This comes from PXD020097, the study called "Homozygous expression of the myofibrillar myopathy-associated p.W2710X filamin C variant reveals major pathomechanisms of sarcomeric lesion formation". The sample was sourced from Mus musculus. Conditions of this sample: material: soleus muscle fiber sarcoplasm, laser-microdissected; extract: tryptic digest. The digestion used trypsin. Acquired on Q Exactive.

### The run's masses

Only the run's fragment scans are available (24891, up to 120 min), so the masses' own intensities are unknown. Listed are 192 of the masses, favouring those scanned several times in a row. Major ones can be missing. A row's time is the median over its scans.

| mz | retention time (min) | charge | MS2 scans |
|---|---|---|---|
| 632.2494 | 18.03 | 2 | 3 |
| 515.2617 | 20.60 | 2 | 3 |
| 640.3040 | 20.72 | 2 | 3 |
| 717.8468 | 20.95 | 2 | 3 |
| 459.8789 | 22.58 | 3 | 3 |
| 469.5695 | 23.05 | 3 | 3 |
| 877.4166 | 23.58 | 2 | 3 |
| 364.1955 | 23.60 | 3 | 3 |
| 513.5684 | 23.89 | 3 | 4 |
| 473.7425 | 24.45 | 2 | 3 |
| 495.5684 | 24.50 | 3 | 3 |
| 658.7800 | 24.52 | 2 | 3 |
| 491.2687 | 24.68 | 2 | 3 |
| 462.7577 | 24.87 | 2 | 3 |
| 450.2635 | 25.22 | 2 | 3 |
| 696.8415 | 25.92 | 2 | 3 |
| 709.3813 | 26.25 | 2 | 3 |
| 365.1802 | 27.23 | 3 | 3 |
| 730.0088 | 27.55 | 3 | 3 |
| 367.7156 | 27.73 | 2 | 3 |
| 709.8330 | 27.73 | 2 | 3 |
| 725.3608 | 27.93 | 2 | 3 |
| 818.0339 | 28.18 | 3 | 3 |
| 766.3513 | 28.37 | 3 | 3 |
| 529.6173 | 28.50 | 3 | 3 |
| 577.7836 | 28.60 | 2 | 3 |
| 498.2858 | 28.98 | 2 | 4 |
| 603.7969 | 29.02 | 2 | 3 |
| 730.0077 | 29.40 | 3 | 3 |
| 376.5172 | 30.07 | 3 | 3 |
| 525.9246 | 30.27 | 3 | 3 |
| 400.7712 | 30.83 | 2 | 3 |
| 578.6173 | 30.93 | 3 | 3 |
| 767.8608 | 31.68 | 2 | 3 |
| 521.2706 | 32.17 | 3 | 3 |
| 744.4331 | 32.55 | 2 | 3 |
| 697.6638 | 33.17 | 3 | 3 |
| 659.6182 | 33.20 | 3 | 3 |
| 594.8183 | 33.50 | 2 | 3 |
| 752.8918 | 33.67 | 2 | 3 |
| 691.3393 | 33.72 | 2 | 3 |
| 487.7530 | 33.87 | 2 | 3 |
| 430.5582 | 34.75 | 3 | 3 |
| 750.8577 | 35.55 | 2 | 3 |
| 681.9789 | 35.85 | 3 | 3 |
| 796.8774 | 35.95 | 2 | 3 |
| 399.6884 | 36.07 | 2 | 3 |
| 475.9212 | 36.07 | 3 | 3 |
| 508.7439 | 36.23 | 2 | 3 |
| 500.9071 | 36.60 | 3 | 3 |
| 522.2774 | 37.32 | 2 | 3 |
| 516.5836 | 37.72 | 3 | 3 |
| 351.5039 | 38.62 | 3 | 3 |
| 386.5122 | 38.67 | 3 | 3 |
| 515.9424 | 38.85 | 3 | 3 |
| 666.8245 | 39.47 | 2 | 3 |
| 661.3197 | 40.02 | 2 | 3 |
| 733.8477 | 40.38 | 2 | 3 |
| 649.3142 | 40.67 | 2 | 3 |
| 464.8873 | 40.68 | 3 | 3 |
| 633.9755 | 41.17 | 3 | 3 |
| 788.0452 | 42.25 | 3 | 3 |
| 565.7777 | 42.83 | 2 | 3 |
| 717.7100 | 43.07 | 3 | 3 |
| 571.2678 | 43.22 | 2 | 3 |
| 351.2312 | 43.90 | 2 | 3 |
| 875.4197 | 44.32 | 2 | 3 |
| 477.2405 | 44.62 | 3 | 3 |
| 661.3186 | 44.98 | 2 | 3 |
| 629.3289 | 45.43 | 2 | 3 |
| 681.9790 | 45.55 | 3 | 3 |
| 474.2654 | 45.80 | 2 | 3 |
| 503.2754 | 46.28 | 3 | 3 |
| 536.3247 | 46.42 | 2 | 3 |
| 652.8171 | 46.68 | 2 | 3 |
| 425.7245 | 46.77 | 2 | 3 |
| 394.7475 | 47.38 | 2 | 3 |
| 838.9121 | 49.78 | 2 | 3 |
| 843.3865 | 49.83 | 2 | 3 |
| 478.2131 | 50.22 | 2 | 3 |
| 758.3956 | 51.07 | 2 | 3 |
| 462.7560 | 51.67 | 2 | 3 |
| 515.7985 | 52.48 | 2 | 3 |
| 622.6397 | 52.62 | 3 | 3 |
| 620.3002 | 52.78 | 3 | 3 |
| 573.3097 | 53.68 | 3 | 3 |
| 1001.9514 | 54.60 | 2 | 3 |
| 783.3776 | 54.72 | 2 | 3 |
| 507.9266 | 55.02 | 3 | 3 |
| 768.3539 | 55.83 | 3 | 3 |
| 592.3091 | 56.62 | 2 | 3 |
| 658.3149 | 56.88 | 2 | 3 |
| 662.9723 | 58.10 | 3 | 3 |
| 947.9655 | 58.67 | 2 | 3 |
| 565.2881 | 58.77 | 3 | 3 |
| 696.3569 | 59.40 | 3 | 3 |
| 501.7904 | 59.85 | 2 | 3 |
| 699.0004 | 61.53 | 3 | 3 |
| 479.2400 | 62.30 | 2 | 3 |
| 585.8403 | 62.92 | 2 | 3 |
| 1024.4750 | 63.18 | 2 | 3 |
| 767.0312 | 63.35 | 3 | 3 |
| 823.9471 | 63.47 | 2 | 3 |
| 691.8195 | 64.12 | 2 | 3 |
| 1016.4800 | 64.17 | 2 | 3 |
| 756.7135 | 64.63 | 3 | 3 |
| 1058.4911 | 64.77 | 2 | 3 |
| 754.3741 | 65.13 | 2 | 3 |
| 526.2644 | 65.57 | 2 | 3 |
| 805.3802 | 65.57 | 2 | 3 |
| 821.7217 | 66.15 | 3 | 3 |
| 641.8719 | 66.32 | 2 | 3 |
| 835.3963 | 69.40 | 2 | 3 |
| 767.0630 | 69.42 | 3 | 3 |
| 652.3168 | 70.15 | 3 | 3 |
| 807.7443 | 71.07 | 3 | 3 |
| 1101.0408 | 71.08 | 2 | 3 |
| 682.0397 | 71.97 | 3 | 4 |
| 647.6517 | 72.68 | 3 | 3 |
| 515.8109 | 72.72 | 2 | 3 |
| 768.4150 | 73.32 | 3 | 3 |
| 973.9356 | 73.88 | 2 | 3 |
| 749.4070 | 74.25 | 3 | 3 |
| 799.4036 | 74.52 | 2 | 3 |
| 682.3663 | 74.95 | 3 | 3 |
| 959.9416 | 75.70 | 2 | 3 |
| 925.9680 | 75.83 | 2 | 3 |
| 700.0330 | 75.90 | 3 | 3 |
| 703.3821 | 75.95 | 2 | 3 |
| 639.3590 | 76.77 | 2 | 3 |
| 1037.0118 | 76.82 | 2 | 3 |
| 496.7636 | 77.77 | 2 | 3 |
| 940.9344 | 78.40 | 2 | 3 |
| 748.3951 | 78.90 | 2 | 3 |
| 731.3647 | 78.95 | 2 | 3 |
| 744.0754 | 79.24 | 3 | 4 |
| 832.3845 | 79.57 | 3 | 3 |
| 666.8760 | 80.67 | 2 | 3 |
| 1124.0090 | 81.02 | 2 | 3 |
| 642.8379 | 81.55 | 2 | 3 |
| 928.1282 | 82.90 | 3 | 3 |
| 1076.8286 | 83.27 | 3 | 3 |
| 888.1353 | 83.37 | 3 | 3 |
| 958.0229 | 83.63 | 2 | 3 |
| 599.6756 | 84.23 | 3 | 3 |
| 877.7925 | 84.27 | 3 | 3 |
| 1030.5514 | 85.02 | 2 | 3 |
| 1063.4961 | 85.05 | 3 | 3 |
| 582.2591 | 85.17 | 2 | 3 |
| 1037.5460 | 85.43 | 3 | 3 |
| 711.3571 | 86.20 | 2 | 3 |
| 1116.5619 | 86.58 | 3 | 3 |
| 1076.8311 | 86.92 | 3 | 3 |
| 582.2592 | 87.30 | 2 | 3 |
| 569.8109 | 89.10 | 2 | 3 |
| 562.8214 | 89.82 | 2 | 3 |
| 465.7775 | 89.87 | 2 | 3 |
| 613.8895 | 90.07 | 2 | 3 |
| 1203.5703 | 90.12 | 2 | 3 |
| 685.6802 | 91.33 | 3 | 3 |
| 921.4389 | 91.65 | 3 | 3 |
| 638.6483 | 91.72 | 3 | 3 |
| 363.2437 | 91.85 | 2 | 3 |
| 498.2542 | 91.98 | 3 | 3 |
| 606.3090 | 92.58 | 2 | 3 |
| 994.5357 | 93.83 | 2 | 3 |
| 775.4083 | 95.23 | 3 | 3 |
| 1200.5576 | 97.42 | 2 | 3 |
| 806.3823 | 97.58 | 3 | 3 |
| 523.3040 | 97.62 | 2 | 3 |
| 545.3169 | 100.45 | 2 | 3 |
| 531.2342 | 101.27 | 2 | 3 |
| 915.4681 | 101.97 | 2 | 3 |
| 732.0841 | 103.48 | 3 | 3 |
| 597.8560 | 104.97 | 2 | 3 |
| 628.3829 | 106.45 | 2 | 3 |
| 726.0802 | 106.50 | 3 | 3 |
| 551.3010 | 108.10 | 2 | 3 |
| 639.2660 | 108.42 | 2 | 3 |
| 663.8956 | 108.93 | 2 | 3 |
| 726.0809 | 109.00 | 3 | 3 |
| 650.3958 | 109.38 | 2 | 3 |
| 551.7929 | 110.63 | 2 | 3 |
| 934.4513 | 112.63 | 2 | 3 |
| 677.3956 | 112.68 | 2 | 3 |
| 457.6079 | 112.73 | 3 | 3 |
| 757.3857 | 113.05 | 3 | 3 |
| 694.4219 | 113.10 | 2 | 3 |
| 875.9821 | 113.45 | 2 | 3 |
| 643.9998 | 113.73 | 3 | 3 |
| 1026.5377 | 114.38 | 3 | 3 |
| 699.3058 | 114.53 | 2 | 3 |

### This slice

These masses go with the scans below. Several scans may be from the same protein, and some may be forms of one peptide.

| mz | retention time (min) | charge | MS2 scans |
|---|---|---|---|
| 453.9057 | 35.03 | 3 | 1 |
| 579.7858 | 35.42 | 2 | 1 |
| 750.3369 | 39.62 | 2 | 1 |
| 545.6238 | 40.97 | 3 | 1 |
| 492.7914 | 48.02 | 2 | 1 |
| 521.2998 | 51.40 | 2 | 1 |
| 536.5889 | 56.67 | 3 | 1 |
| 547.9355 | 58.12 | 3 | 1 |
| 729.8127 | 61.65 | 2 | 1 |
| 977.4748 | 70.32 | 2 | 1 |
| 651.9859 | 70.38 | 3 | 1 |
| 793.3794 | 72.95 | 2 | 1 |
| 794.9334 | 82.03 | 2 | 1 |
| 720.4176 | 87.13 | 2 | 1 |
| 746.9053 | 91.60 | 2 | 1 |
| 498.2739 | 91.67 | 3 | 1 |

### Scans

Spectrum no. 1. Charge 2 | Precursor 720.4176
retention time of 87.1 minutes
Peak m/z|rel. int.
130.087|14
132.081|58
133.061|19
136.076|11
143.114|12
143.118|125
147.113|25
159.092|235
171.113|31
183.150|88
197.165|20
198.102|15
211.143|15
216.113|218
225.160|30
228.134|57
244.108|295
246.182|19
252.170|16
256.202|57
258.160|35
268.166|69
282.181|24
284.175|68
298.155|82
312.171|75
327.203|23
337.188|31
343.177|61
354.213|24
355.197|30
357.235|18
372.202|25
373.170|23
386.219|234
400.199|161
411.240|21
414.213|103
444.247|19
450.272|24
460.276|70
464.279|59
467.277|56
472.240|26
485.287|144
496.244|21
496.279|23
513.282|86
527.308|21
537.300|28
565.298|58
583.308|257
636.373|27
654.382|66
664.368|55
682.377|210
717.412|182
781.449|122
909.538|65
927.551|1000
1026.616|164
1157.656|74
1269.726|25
Candidates: {"GIGWVPIGSLDVVK": "99%"}
Source protein: Nebulin (Neb, A0A571BF58)
Assignments: 927.551 -> y9, 244.108 -> int. GW, 583.308 -> int. PIGSLD, 159.092 -> Imm-W, 386.219 -> a4, 216.113 -> int. GW-CO, 717.412 -> y7, 1026.616 -> y10, 485.287 -> a5, 143.118 -> a2, 414.213 -> b4, 183.150 -> int. PI-CO, 513.282 -> b5, 460.276 -> y4, 268.166 -> int. PIG, 909.538 -> y9-H2O, 343.177 -> int. GWV, 464.279 -> y9++, 228.134 -> b3, 171.113 -> b2, 355.197 -> int. PIGS, 1269.726 -> y12, 147.113 -> y1, 373.170 -> int. GSLD, 246.182 -> y2, 211.143 -> int. PI, 130.087 -> y1-NH3

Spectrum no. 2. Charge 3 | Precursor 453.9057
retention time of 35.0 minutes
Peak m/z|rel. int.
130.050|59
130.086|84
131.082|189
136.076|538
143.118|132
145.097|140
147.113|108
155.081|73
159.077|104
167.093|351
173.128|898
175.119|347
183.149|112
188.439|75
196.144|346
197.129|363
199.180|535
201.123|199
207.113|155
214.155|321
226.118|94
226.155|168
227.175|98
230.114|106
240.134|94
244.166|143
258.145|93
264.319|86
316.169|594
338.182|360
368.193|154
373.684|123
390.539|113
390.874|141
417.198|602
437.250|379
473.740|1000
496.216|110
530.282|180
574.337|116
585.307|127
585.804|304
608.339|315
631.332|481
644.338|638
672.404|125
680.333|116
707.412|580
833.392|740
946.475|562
Candidates: {"ATQILSDH[Carbamidomethyl]VYR": "90%"}
Source protein: Nebulin (Neb, A0A571BF58)
Assignments: 473.740 -> y7++, 173.128 -> int. LS-CO, 833.392 -> y6, 417.198 -> y6++, 316.169 -> y4++, 946.475 -> y7, 136.076 -> Imm-Y, 199.180 -> int. IL-CO, 631.332 -> y4, 437.250 -> y3, 338.182 -> y2, 175.119 -> y1, 585.804 -> y9-NH3++, 201.123 -> int. LS, 530.282 -> y8++, 145.097 -> a2, 585.307 -> y9-H2O++, 373.684 -> y5++, 496.216 -> int. SDH[Carbamidomethyl]V, 230.114 -> int. TQ, 227.175 -> int. IL, 155.081 -> b2-H2O

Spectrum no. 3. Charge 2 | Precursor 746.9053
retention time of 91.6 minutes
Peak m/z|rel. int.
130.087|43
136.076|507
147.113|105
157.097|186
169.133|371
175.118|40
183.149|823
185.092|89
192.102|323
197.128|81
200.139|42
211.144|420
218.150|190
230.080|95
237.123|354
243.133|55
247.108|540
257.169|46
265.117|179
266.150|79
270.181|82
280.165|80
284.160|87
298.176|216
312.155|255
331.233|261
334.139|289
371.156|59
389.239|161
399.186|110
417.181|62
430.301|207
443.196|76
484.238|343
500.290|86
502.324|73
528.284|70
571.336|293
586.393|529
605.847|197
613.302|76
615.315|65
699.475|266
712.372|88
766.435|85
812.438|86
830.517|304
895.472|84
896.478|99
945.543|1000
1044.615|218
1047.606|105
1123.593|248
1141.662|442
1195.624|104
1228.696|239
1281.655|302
Candidates: {"YTSPVDMLGVVLAK": "99%"}
Source protein: Nebulin (Neb, A0A571BF58)
Assignments: 945.543 -> y9, 247.108 -> b2-H2O, 586.393 -> y6, 136.076 -> Imm-Y, 1141.662 -> y11, 169.133 -> int. PV-CO, 237.123 -> a2, 830.517 -> y8, 571.336 -> y11++, 334.139 -> b3-H2O, 699.475 -> y7, 331.233 -> y3, 312.155 -> int. PVD, 1228.696 -> y12, 1044.615 -> y10, 430.301 -> y4, 605.847 -> y12-H2O++, 218.150 -> y2, 157.097 -> int. GV, 265.117 -> b2, 399.186 -> int. SPVD, 147.113 -> y1, 185.092 -> int. SP, 284.160 -> int. SPV, 270.181 -> int. LGV, 197.128 -> int. PV, 266.150 -> int. SPV-H2O, 613.302 -> int. PVDMLG, 443.196 -> int. PVDM, 417.181 -> int. DMLG, 130.087 -> y1-NH3, 200.139 -> y2-H2O

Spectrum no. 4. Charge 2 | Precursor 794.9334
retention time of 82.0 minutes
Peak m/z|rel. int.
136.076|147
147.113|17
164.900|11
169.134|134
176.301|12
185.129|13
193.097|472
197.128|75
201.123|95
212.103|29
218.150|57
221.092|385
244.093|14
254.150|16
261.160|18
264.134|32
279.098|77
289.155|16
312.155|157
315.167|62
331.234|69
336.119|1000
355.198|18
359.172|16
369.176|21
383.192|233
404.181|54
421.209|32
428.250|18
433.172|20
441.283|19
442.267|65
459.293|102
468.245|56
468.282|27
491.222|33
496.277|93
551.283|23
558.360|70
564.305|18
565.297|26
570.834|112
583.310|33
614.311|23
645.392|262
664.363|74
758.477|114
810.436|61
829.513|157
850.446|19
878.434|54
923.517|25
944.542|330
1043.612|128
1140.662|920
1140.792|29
Candidates: {"GYDLPVDAISVQLAK": "99%"}
Source protein: Nebulin (Neb, A0A571BF58)
Assignments: 336.119 -> b3, 1140.662 -> y11, 193.097 -> a2, 221.092 -> b2, 944.542 -> y9, 645.392 -> y6, 383.192 -> int. PVDA, 312.155 -> int. PVD, 829.513 -> y8, 136.076 -> Imm-Y, 169.134 -> int. PV-CO, 1043.612 -> y10, 758.477 -> y7, 570.834 -> y11++, 459.293 -> y4, 201.123 -> y2-NH3, 496.277 -> int. PVDAI, 279.098 -> int. YD, 197.128 -> int. PV, 558.360 -> y5, 331.234 -> y3, 442.267 -> y4-NH3, 315.167 -> int. SVQ, 218.150 -> y2, 583.310 -> int. PVDAIS, 441.283 -> y4-H2O, 428.250 -> int. ISVQ, 147.113 -> y1, 185.129 -> int. AI

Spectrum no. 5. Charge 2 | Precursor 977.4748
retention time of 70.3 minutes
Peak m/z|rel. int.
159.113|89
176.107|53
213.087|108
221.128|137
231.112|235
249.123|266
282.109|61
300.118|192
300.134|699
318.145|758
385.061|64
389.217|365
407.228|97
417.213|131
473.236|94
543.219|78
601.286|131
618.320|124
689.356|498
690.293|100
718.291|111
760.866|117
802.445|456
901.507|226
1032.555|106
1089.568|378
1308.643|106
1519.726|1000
Candidates: {"FTSVPDSMGMVLAQQNTK": "90%"}
Source protein: Nebulin (Neb, A0A571BF58)
Assignments: 1519.726 -> y14, 318.145 -> b3-H2O, 689.356 -> y6, 802.445 -> y7, 1089.568 -> y10, 249.123 -> b2, 231.112 -> b2-H2O, 901.507 -> y8, 300.118 -> int. PDS, 221.128 -> a2, 417.213 -> b4-H2O, 601.286 -> y5-NH3, 618.320 -> y5, 213.087 -> int. PD, 1032.555 -> y9, 473.236 -> y4-NH3, 282.109 -> int. PDS-H2O

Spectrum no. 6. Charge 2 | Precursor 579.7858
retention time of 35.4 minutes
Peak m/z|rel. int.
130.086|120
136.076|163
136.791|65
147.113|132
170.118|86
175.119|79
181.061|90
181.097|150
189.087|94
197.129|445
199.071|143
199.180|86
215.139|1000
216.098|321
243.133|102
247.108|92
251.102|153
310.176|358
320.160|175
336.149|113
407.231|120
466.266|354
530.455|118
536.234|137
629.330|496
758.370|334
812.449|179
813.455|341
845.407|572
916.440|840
Candidates: {"EIASEYK[Formyl]YK": "90%"}
Source protein: Nebulin (Neb, A0A571BF58)
Assignments: 215.139 -> a2, 916.440 -> y7, 845.407 -> y6, 629.330 -> y4, 310.176 -> y2, 466.266 -> y3, 758.370 -> y5, 320.160 -> int. YK[Formyl], 136.076 -> Imm-Y, 536.234 -> int. SEYK[Formyl], 147.113 -> y1, 130.086 -> y1-NH3, 243.133 -> b2

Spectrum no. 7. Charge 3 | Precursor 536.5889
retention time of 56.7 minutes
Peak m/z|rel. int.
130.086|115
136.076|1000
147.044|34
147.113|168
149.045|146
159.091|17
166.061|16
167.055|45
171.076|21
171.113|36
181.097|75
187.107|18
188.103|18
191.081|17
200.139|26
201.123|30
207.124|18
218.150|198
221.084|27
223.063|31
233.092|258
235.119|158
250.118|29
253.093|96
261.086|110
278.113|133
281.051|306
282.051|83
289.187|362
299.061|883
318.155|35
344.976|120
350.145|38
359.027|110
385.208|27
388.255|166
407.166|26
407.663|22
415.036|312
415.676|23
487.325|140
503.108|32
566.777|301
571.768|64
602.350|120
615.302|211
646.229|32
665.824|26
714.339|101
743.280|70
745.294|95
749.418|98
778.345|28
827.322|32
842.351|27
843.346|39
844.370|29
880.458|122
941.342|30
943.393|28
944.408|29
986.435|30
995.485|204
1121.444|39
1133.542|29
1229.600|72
Candidates: {"YNTPHDMFDVVAAK": "99%"}
Source protein: Nebulin (Neb, A0A571BF58)
Assignments: 136.076 -> Imm-Y, 289.187 -> y3, 566.777 -> y10++, 615.302 -> y11++, 995.485 -> y9, 218.150 -> y2, 147.113 -> y1, 388.255 -> y4, 235.119 -> int. PH, 487.325 -> y5, 278.113 -> b2, 880.458 -> y8, 602.350 -> y6, 130.086 -> y1-NH3, 261.086 -> b2-NH3, 714.339 -> y13-NH3++, 749.418 -> y7, 253.093 -> int. HD, 1229.600 -> y11, 743.280 -> int. PHDMFD, 1121.444 -> b9, 350.145 -> int. PHD, 171.113 -> int. VA, 201.123 -> y2-NH3, 250.118 -> a2, 385.208 -> int. DVVA, 200.139 -> y2-H2O, 665.824 -> y12++, 207.124 -> int. PH-CO

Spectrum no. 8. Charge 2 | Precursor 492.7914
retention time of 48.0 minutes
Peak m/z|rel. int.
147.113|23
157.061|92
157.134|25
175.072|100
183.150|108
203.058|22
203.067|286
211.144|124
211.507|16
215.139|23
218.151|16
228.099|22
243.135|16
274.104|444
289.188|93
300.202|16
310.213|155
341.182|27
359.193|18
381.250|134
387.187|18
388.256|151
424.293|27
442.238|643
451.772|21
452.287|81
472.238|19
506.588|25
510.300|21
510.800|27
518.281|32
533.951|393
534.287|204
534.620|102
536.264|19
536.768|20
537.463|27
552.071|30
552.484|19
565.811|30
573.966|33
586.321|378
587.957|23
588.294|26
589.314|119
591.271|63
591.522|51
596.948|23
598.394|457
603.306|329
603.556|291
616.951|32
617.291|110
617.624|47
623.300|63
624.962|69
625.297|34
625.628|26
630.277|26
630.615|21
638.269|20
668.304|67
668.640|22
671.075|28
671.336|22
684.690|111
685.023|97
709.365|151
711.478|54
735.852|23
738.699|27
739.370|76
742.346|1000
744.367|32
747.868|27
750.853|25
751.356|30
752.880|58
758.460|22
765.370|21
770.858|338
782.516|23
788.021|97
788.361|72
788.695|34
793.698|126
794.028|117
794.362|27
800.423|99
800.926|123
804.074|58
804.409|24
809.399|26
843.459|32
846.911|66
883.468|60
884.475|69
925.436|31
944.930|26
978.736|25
Candidates: {"SDAIPIVAAK": "99%"}
Source protein: Nebulin (Neb, A0A571BF58)
Assignments: 598.394 -> y6, 274.104 -> b3, 203.067 -> b2, 388.256 -> y4, 175.072 -> a2, 289.188 -> y3, 711.478 -> y7, 147.113 -> y1, 782.516 -> y8, 387.187 -> b4, 359.193 -> a4, 218.151 -> y2

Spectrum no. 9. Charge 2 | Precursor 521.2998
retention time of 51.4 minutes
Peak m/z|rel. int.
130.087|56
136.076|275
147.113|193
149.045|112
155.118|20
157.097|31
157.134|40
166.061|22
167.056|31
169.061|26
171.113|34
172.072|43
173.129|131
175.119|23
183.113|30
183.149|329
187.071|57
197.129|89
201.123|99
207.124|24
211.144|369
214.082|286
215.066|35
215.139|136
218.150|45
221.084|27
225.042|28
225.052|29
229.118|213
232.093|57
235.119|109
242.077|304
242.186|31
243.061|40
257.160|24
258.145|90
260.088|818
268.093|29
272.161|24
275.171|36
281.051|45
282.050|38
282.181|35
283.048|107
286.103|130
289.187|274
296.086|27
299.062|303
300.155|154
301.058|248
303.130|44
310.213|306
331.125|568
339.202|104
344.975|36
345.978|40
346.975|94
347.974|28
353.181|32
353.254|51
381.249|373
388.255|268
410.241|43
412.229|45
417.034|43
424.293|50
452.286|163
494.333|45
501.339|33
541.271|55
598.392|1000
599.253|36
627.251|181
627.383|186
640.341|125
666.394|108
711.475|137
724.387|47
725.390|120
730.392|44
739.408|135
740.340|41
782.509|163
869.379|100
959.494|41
Relative to scan 8, this peptide measures about 57.02 Da heavier. Recurring here: scan 8's y1, y2, y3, y4, y6, y7 and y8. Shifted by that mass: that scan's b2 to 260.088, b3 to 331.125.
Candidates: {"[Carbamidomethyl]-SDAIPIVAAK": "70%", "none of these": "30%"}
Source protein: Nebulin (Neb, A0A571BF58), if the peptide is right
Assignments: 598.392 -> y6, 260.088 -> b2, 331.125 -> b3, 381.249 -> int. PIVA, 310.213 -> int. PIV, 242.077 -> b2-H2O, 289.187 -> y3, 388.255 -> y4, 147.113 -> y1, 782.509 -> y8, 452.286 -> int. PIVAA, 300.155 -> int. DAI, 711.475 -> y7, 201.123 -> y2-NH3, 232.093 -> a2, 130.087 -> y1-NH3, 218.150 -> y2, 303.130 -> a3, 282.181 -> int. AIP, 501.339 -> y5, 272.161 -> y3-NH3

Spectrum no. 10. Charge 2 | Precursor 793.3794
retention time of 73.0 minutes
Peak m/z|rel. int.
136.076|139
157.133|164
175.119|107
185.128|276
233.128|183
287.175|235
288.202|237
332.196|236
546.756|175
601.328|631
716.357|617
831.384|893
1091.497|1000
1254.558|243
Candidates: {"ALFYPYN[Deamidated]DSPELR": "99%"}
Source protein: Nebulin (Neb, A0A571BF58)
Assignments: 1091.497 -> y9, 831.384 -> y7, 601.328 -> y5, 716.357 -> y6, 185.128 -> b2, 1254.558 -> y10, 288.202 -> y2, 332.196 -> b3, 157.133 -> a2, 136.076 -> Imm-Y, 175.119 -> y1

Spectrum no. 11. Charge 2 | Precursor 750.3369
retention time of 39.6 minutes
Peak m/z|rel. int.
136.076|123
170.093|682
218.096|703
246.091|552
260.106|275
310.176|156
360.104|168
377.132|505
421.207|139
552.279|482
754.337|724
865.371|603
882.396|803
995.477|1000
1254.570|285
Candidates: {"NMMQIQSDNQYK": "99%"}
Source protein: Nebulin (Neb, A0A571BF58)
Assignments: 995.477 -> y8, 882.396 -> y7, 754.337 -> y6, 218.096 -> a2, 865.371 -> y7-NH3, 246.091 -> b2, 377.132 -> b3, 552.279 -> y4, 1254.570 -> y10, 260.106 -> int. MQ, 360.104 -> b3-NH3, 310.176 -> y2, 421.207 -> y3-NH3, 136.076 -> Imm-Y

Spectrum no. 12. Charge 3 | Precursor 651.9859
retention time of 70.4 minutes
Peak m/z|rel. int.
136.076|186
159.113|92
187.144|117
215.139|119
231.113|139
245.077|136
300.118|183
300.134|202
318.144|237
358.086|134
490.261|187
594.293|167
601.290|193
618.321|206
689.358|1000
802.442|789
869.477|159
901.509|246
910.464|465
The same neutral mass as scan 5, in a different charge state and at about the same time. Shared peaks include scan 5's y5, y6, y7 and y8.
Candidates: {"FTSVPDSMGMVLAQQNTK": "90%"}
Source protein: Nebulin (Neb, A0A571BF58)
Assignments: 689.358 -> y6, 802.442 -> y7, 901.509 -> y8, 318.144 -> b3-H2O, 618.321 -> y5, 601.290 -> y5-NH3, 490.261 -> y4, 300.118 -> int. PDS, 231.113 -> b2-H2O

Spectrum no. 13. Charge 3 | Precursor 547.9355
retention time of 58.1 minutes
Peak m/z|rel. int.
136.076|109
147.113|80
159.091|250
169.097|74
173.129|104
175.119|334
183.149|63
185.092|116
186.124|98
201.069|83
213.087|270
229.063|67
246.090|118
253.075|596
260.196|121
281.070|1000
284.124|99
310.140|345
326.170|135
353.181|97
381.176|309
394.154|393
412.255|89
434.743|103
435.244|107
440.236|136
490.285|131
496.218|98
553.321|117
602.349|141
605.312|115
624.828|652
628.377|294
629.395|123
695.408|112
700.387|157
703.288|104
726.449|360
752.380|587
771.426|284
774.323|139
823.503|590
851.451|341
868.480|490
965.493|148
Candidates: {"C[Pyro-carbamidomethyl]HIPPDAPAFIQHR": "75%", "none of these": "25%"}
Source protein: Nebulin (Neb, A0A571BF58), if the peptide is right
Assignments: 281.070 -> b2, 624.828 -> y11++, 253.075 -> a2, 868.480 -> y7, 394.154 -> b3, 310.140 -> int. PPD, 851.451 -> y7-NH3, 175.119 -> y1, 381.176 -> int. PPDA, 771.426 -> y6, 213.087 -> int. PD, 700.387 -> y5, 774.323 -> b7, 440.236 -> y3, 553.321 -> y4, 185.092 -> int. PD-CO, 435.244 -> y7++ 13C, 703.288 -> b6, 434.743 -> y7++, 284.124 -> int. PDA, 169.097 -> int. AP

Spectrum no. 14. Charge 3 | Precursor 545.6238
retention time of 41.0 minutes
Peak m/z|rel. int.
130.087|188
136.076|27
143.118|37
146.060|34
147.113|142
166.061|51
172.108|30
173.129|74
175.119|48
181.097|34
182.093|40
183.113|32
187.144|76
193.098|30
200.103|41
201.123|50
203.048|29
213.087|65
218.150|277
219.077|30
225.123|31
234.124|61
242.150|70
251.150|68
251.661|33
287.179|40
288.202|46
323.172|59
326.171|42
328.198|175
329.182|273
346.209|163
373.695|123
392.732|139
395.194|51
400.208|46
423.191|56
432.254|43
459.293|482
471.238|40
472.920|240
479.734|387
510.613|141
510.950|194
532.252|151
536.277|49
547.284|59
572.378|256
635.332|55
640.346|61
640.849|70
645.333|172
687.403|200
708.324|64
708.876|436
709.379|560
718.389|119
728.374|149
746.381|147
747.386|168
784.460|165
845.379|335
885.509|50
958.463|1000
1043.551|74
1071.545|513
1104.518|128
Candidates: {"IHVM[Carbamidomethyl]PDTPDILQAK": "60%", "[Carbamidomethyl]-IHVMPDTPDILQAK": "10%", "IHVMPD[Carbamidomethyl]TPDILQAK": "5%", "none of these": "25%"}
The doubt is over which residue is modified.
Source protein: Nebulin (Neb, A0A571BF58), if the peptide is right
Assignments for the first candidate: 459.293 -> y4, 218.150 -> y2, 329.182 -> y3-NH3, 572.378 -> y5, 687.403 -> y6, 130.087 -> y1-NH3, 328.198 -> y3-H2O, 645.333 -> b11++, 784.460 -> y7, 346.209 -> y3, 532.252 -> b9++, 147.113 -> y1, 392.732 -> y7++, 251.150 -> b2, 635.332 -> b5, 885.509 -> y8, 201.123 -> y2-NH3, 326.171 -> int. PDI

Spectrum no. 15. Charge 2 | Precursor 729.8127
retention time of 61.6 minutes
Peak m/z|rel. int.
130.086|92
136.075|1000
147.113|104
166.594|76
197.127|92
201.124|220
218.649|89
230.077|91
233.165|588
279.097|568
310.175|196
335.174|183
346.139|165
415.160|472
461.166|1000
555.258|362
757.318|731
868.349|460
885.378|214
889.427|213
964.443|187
Candidates: {"[Gln->pyro-Glu]-QAYDLQSDNMYK": "99%"}
Source protein: Nebulin (Neb, A0A571BF58)
Assignments: 461.166 -> b4, 136.075 -> Imm-Y, 757.318 -> y6, 279.097 -> int. YD, 868.349 -> y7-NH3, 555.258 -> y4, 885.378 -> y7, 310.175 -> y2, 346.139 -> b3, 147.113 -> y1, 130.086 -> y1-NH3, 230.077 -> int. DN

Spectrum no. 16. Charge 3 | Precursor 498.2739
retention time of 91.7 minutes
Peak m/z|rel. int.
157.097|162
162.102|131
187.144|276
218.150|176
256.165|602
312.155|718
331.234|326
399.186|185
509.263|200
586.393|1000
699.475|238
Same neutral mass as scan 3, in a different charge state and at about the same time. Recurring here: scan 3's y2, y3, y6 and y7.
Candidates: {"YTSPVDMLGVVLAK": "90%"}
Source protein: Nebulin (Neb, A0A571BF58)
Assignments: 586.393 -> y6, 312.155 -> int. PVD, 256.165 -> int. GVV, 331.234 -> y3, 699.475 -> y7, 399.186 -> int. SPVD, 218.150 -> y2, 157.097 -> int. GV

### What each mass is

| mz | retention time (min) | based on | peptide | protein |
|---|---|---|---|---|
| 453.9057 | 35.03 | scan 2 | ATQILSDH[Carbamidomethyl]VYR | Neb |
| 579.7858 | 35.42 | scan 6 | EIASEYK[Formyl]YK | Neb |
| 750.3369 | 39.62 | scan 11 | NMMQIQSDNQYK | Neb |
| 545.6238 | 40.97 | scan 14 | IHVM[Carbamidomethyl]PDTPDILQAK (uncertain) | Neb, if the peptide is right |
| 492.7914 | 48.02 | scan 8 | SDAIPIVAAK | Neb |
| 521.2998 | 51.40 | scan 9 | [Carbamidomethyl]-SDAIPIVAAK (uncertain) | Neb, if the peptide is right |
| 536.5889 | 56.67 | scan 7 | YNTPHDMFDVVAAK | Neb |
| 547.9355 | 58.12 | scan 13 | C[Pyro-carbamidomethyl]HIPPDAPAFIQHR (uncertain) | Neb, if the peptide is right |
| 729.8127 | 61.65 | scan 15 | [Gln->pyro-Glu]-QAYDLQSDNMYK | Neb |
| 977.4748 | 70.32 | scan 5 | FTSVPDSMGMVLAQQNTK | Neb |
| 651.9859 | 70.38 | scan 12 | FTSVPDSMGMVLAQQNTK | Neb |
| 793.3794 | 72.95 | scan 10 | ALFYPYN[Deamidated]DSPELR | Neb |
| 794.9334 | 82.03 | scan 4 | GYDLPVDAISVQLAK | Neb |
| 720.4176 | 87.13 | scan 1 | GIGWVPIGSLDVVK | Neb |
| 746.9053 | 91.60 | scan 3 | YTSPVDMLGVVLAK | Neb |
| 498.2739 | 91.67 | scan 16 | YTSPVDMLGVVLAK | Neb |

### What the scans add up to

- Scans 1, 2, 3, 4, 5, 6, 7, 8, 10, 11, 12, 15 and 16: 11 peptides of Nebulin (Neb, A0A571BF58). These scans cover residues 211-223, 1132-1145, 1476-1493, 1909-1920, 2278-2292, 2352-2365, 2539-2547, 2676-2686, 2883-2894, 3012-3021 and 3145-3158 of its 7523 residues. Scans 9, 13 and 14 may belong here too.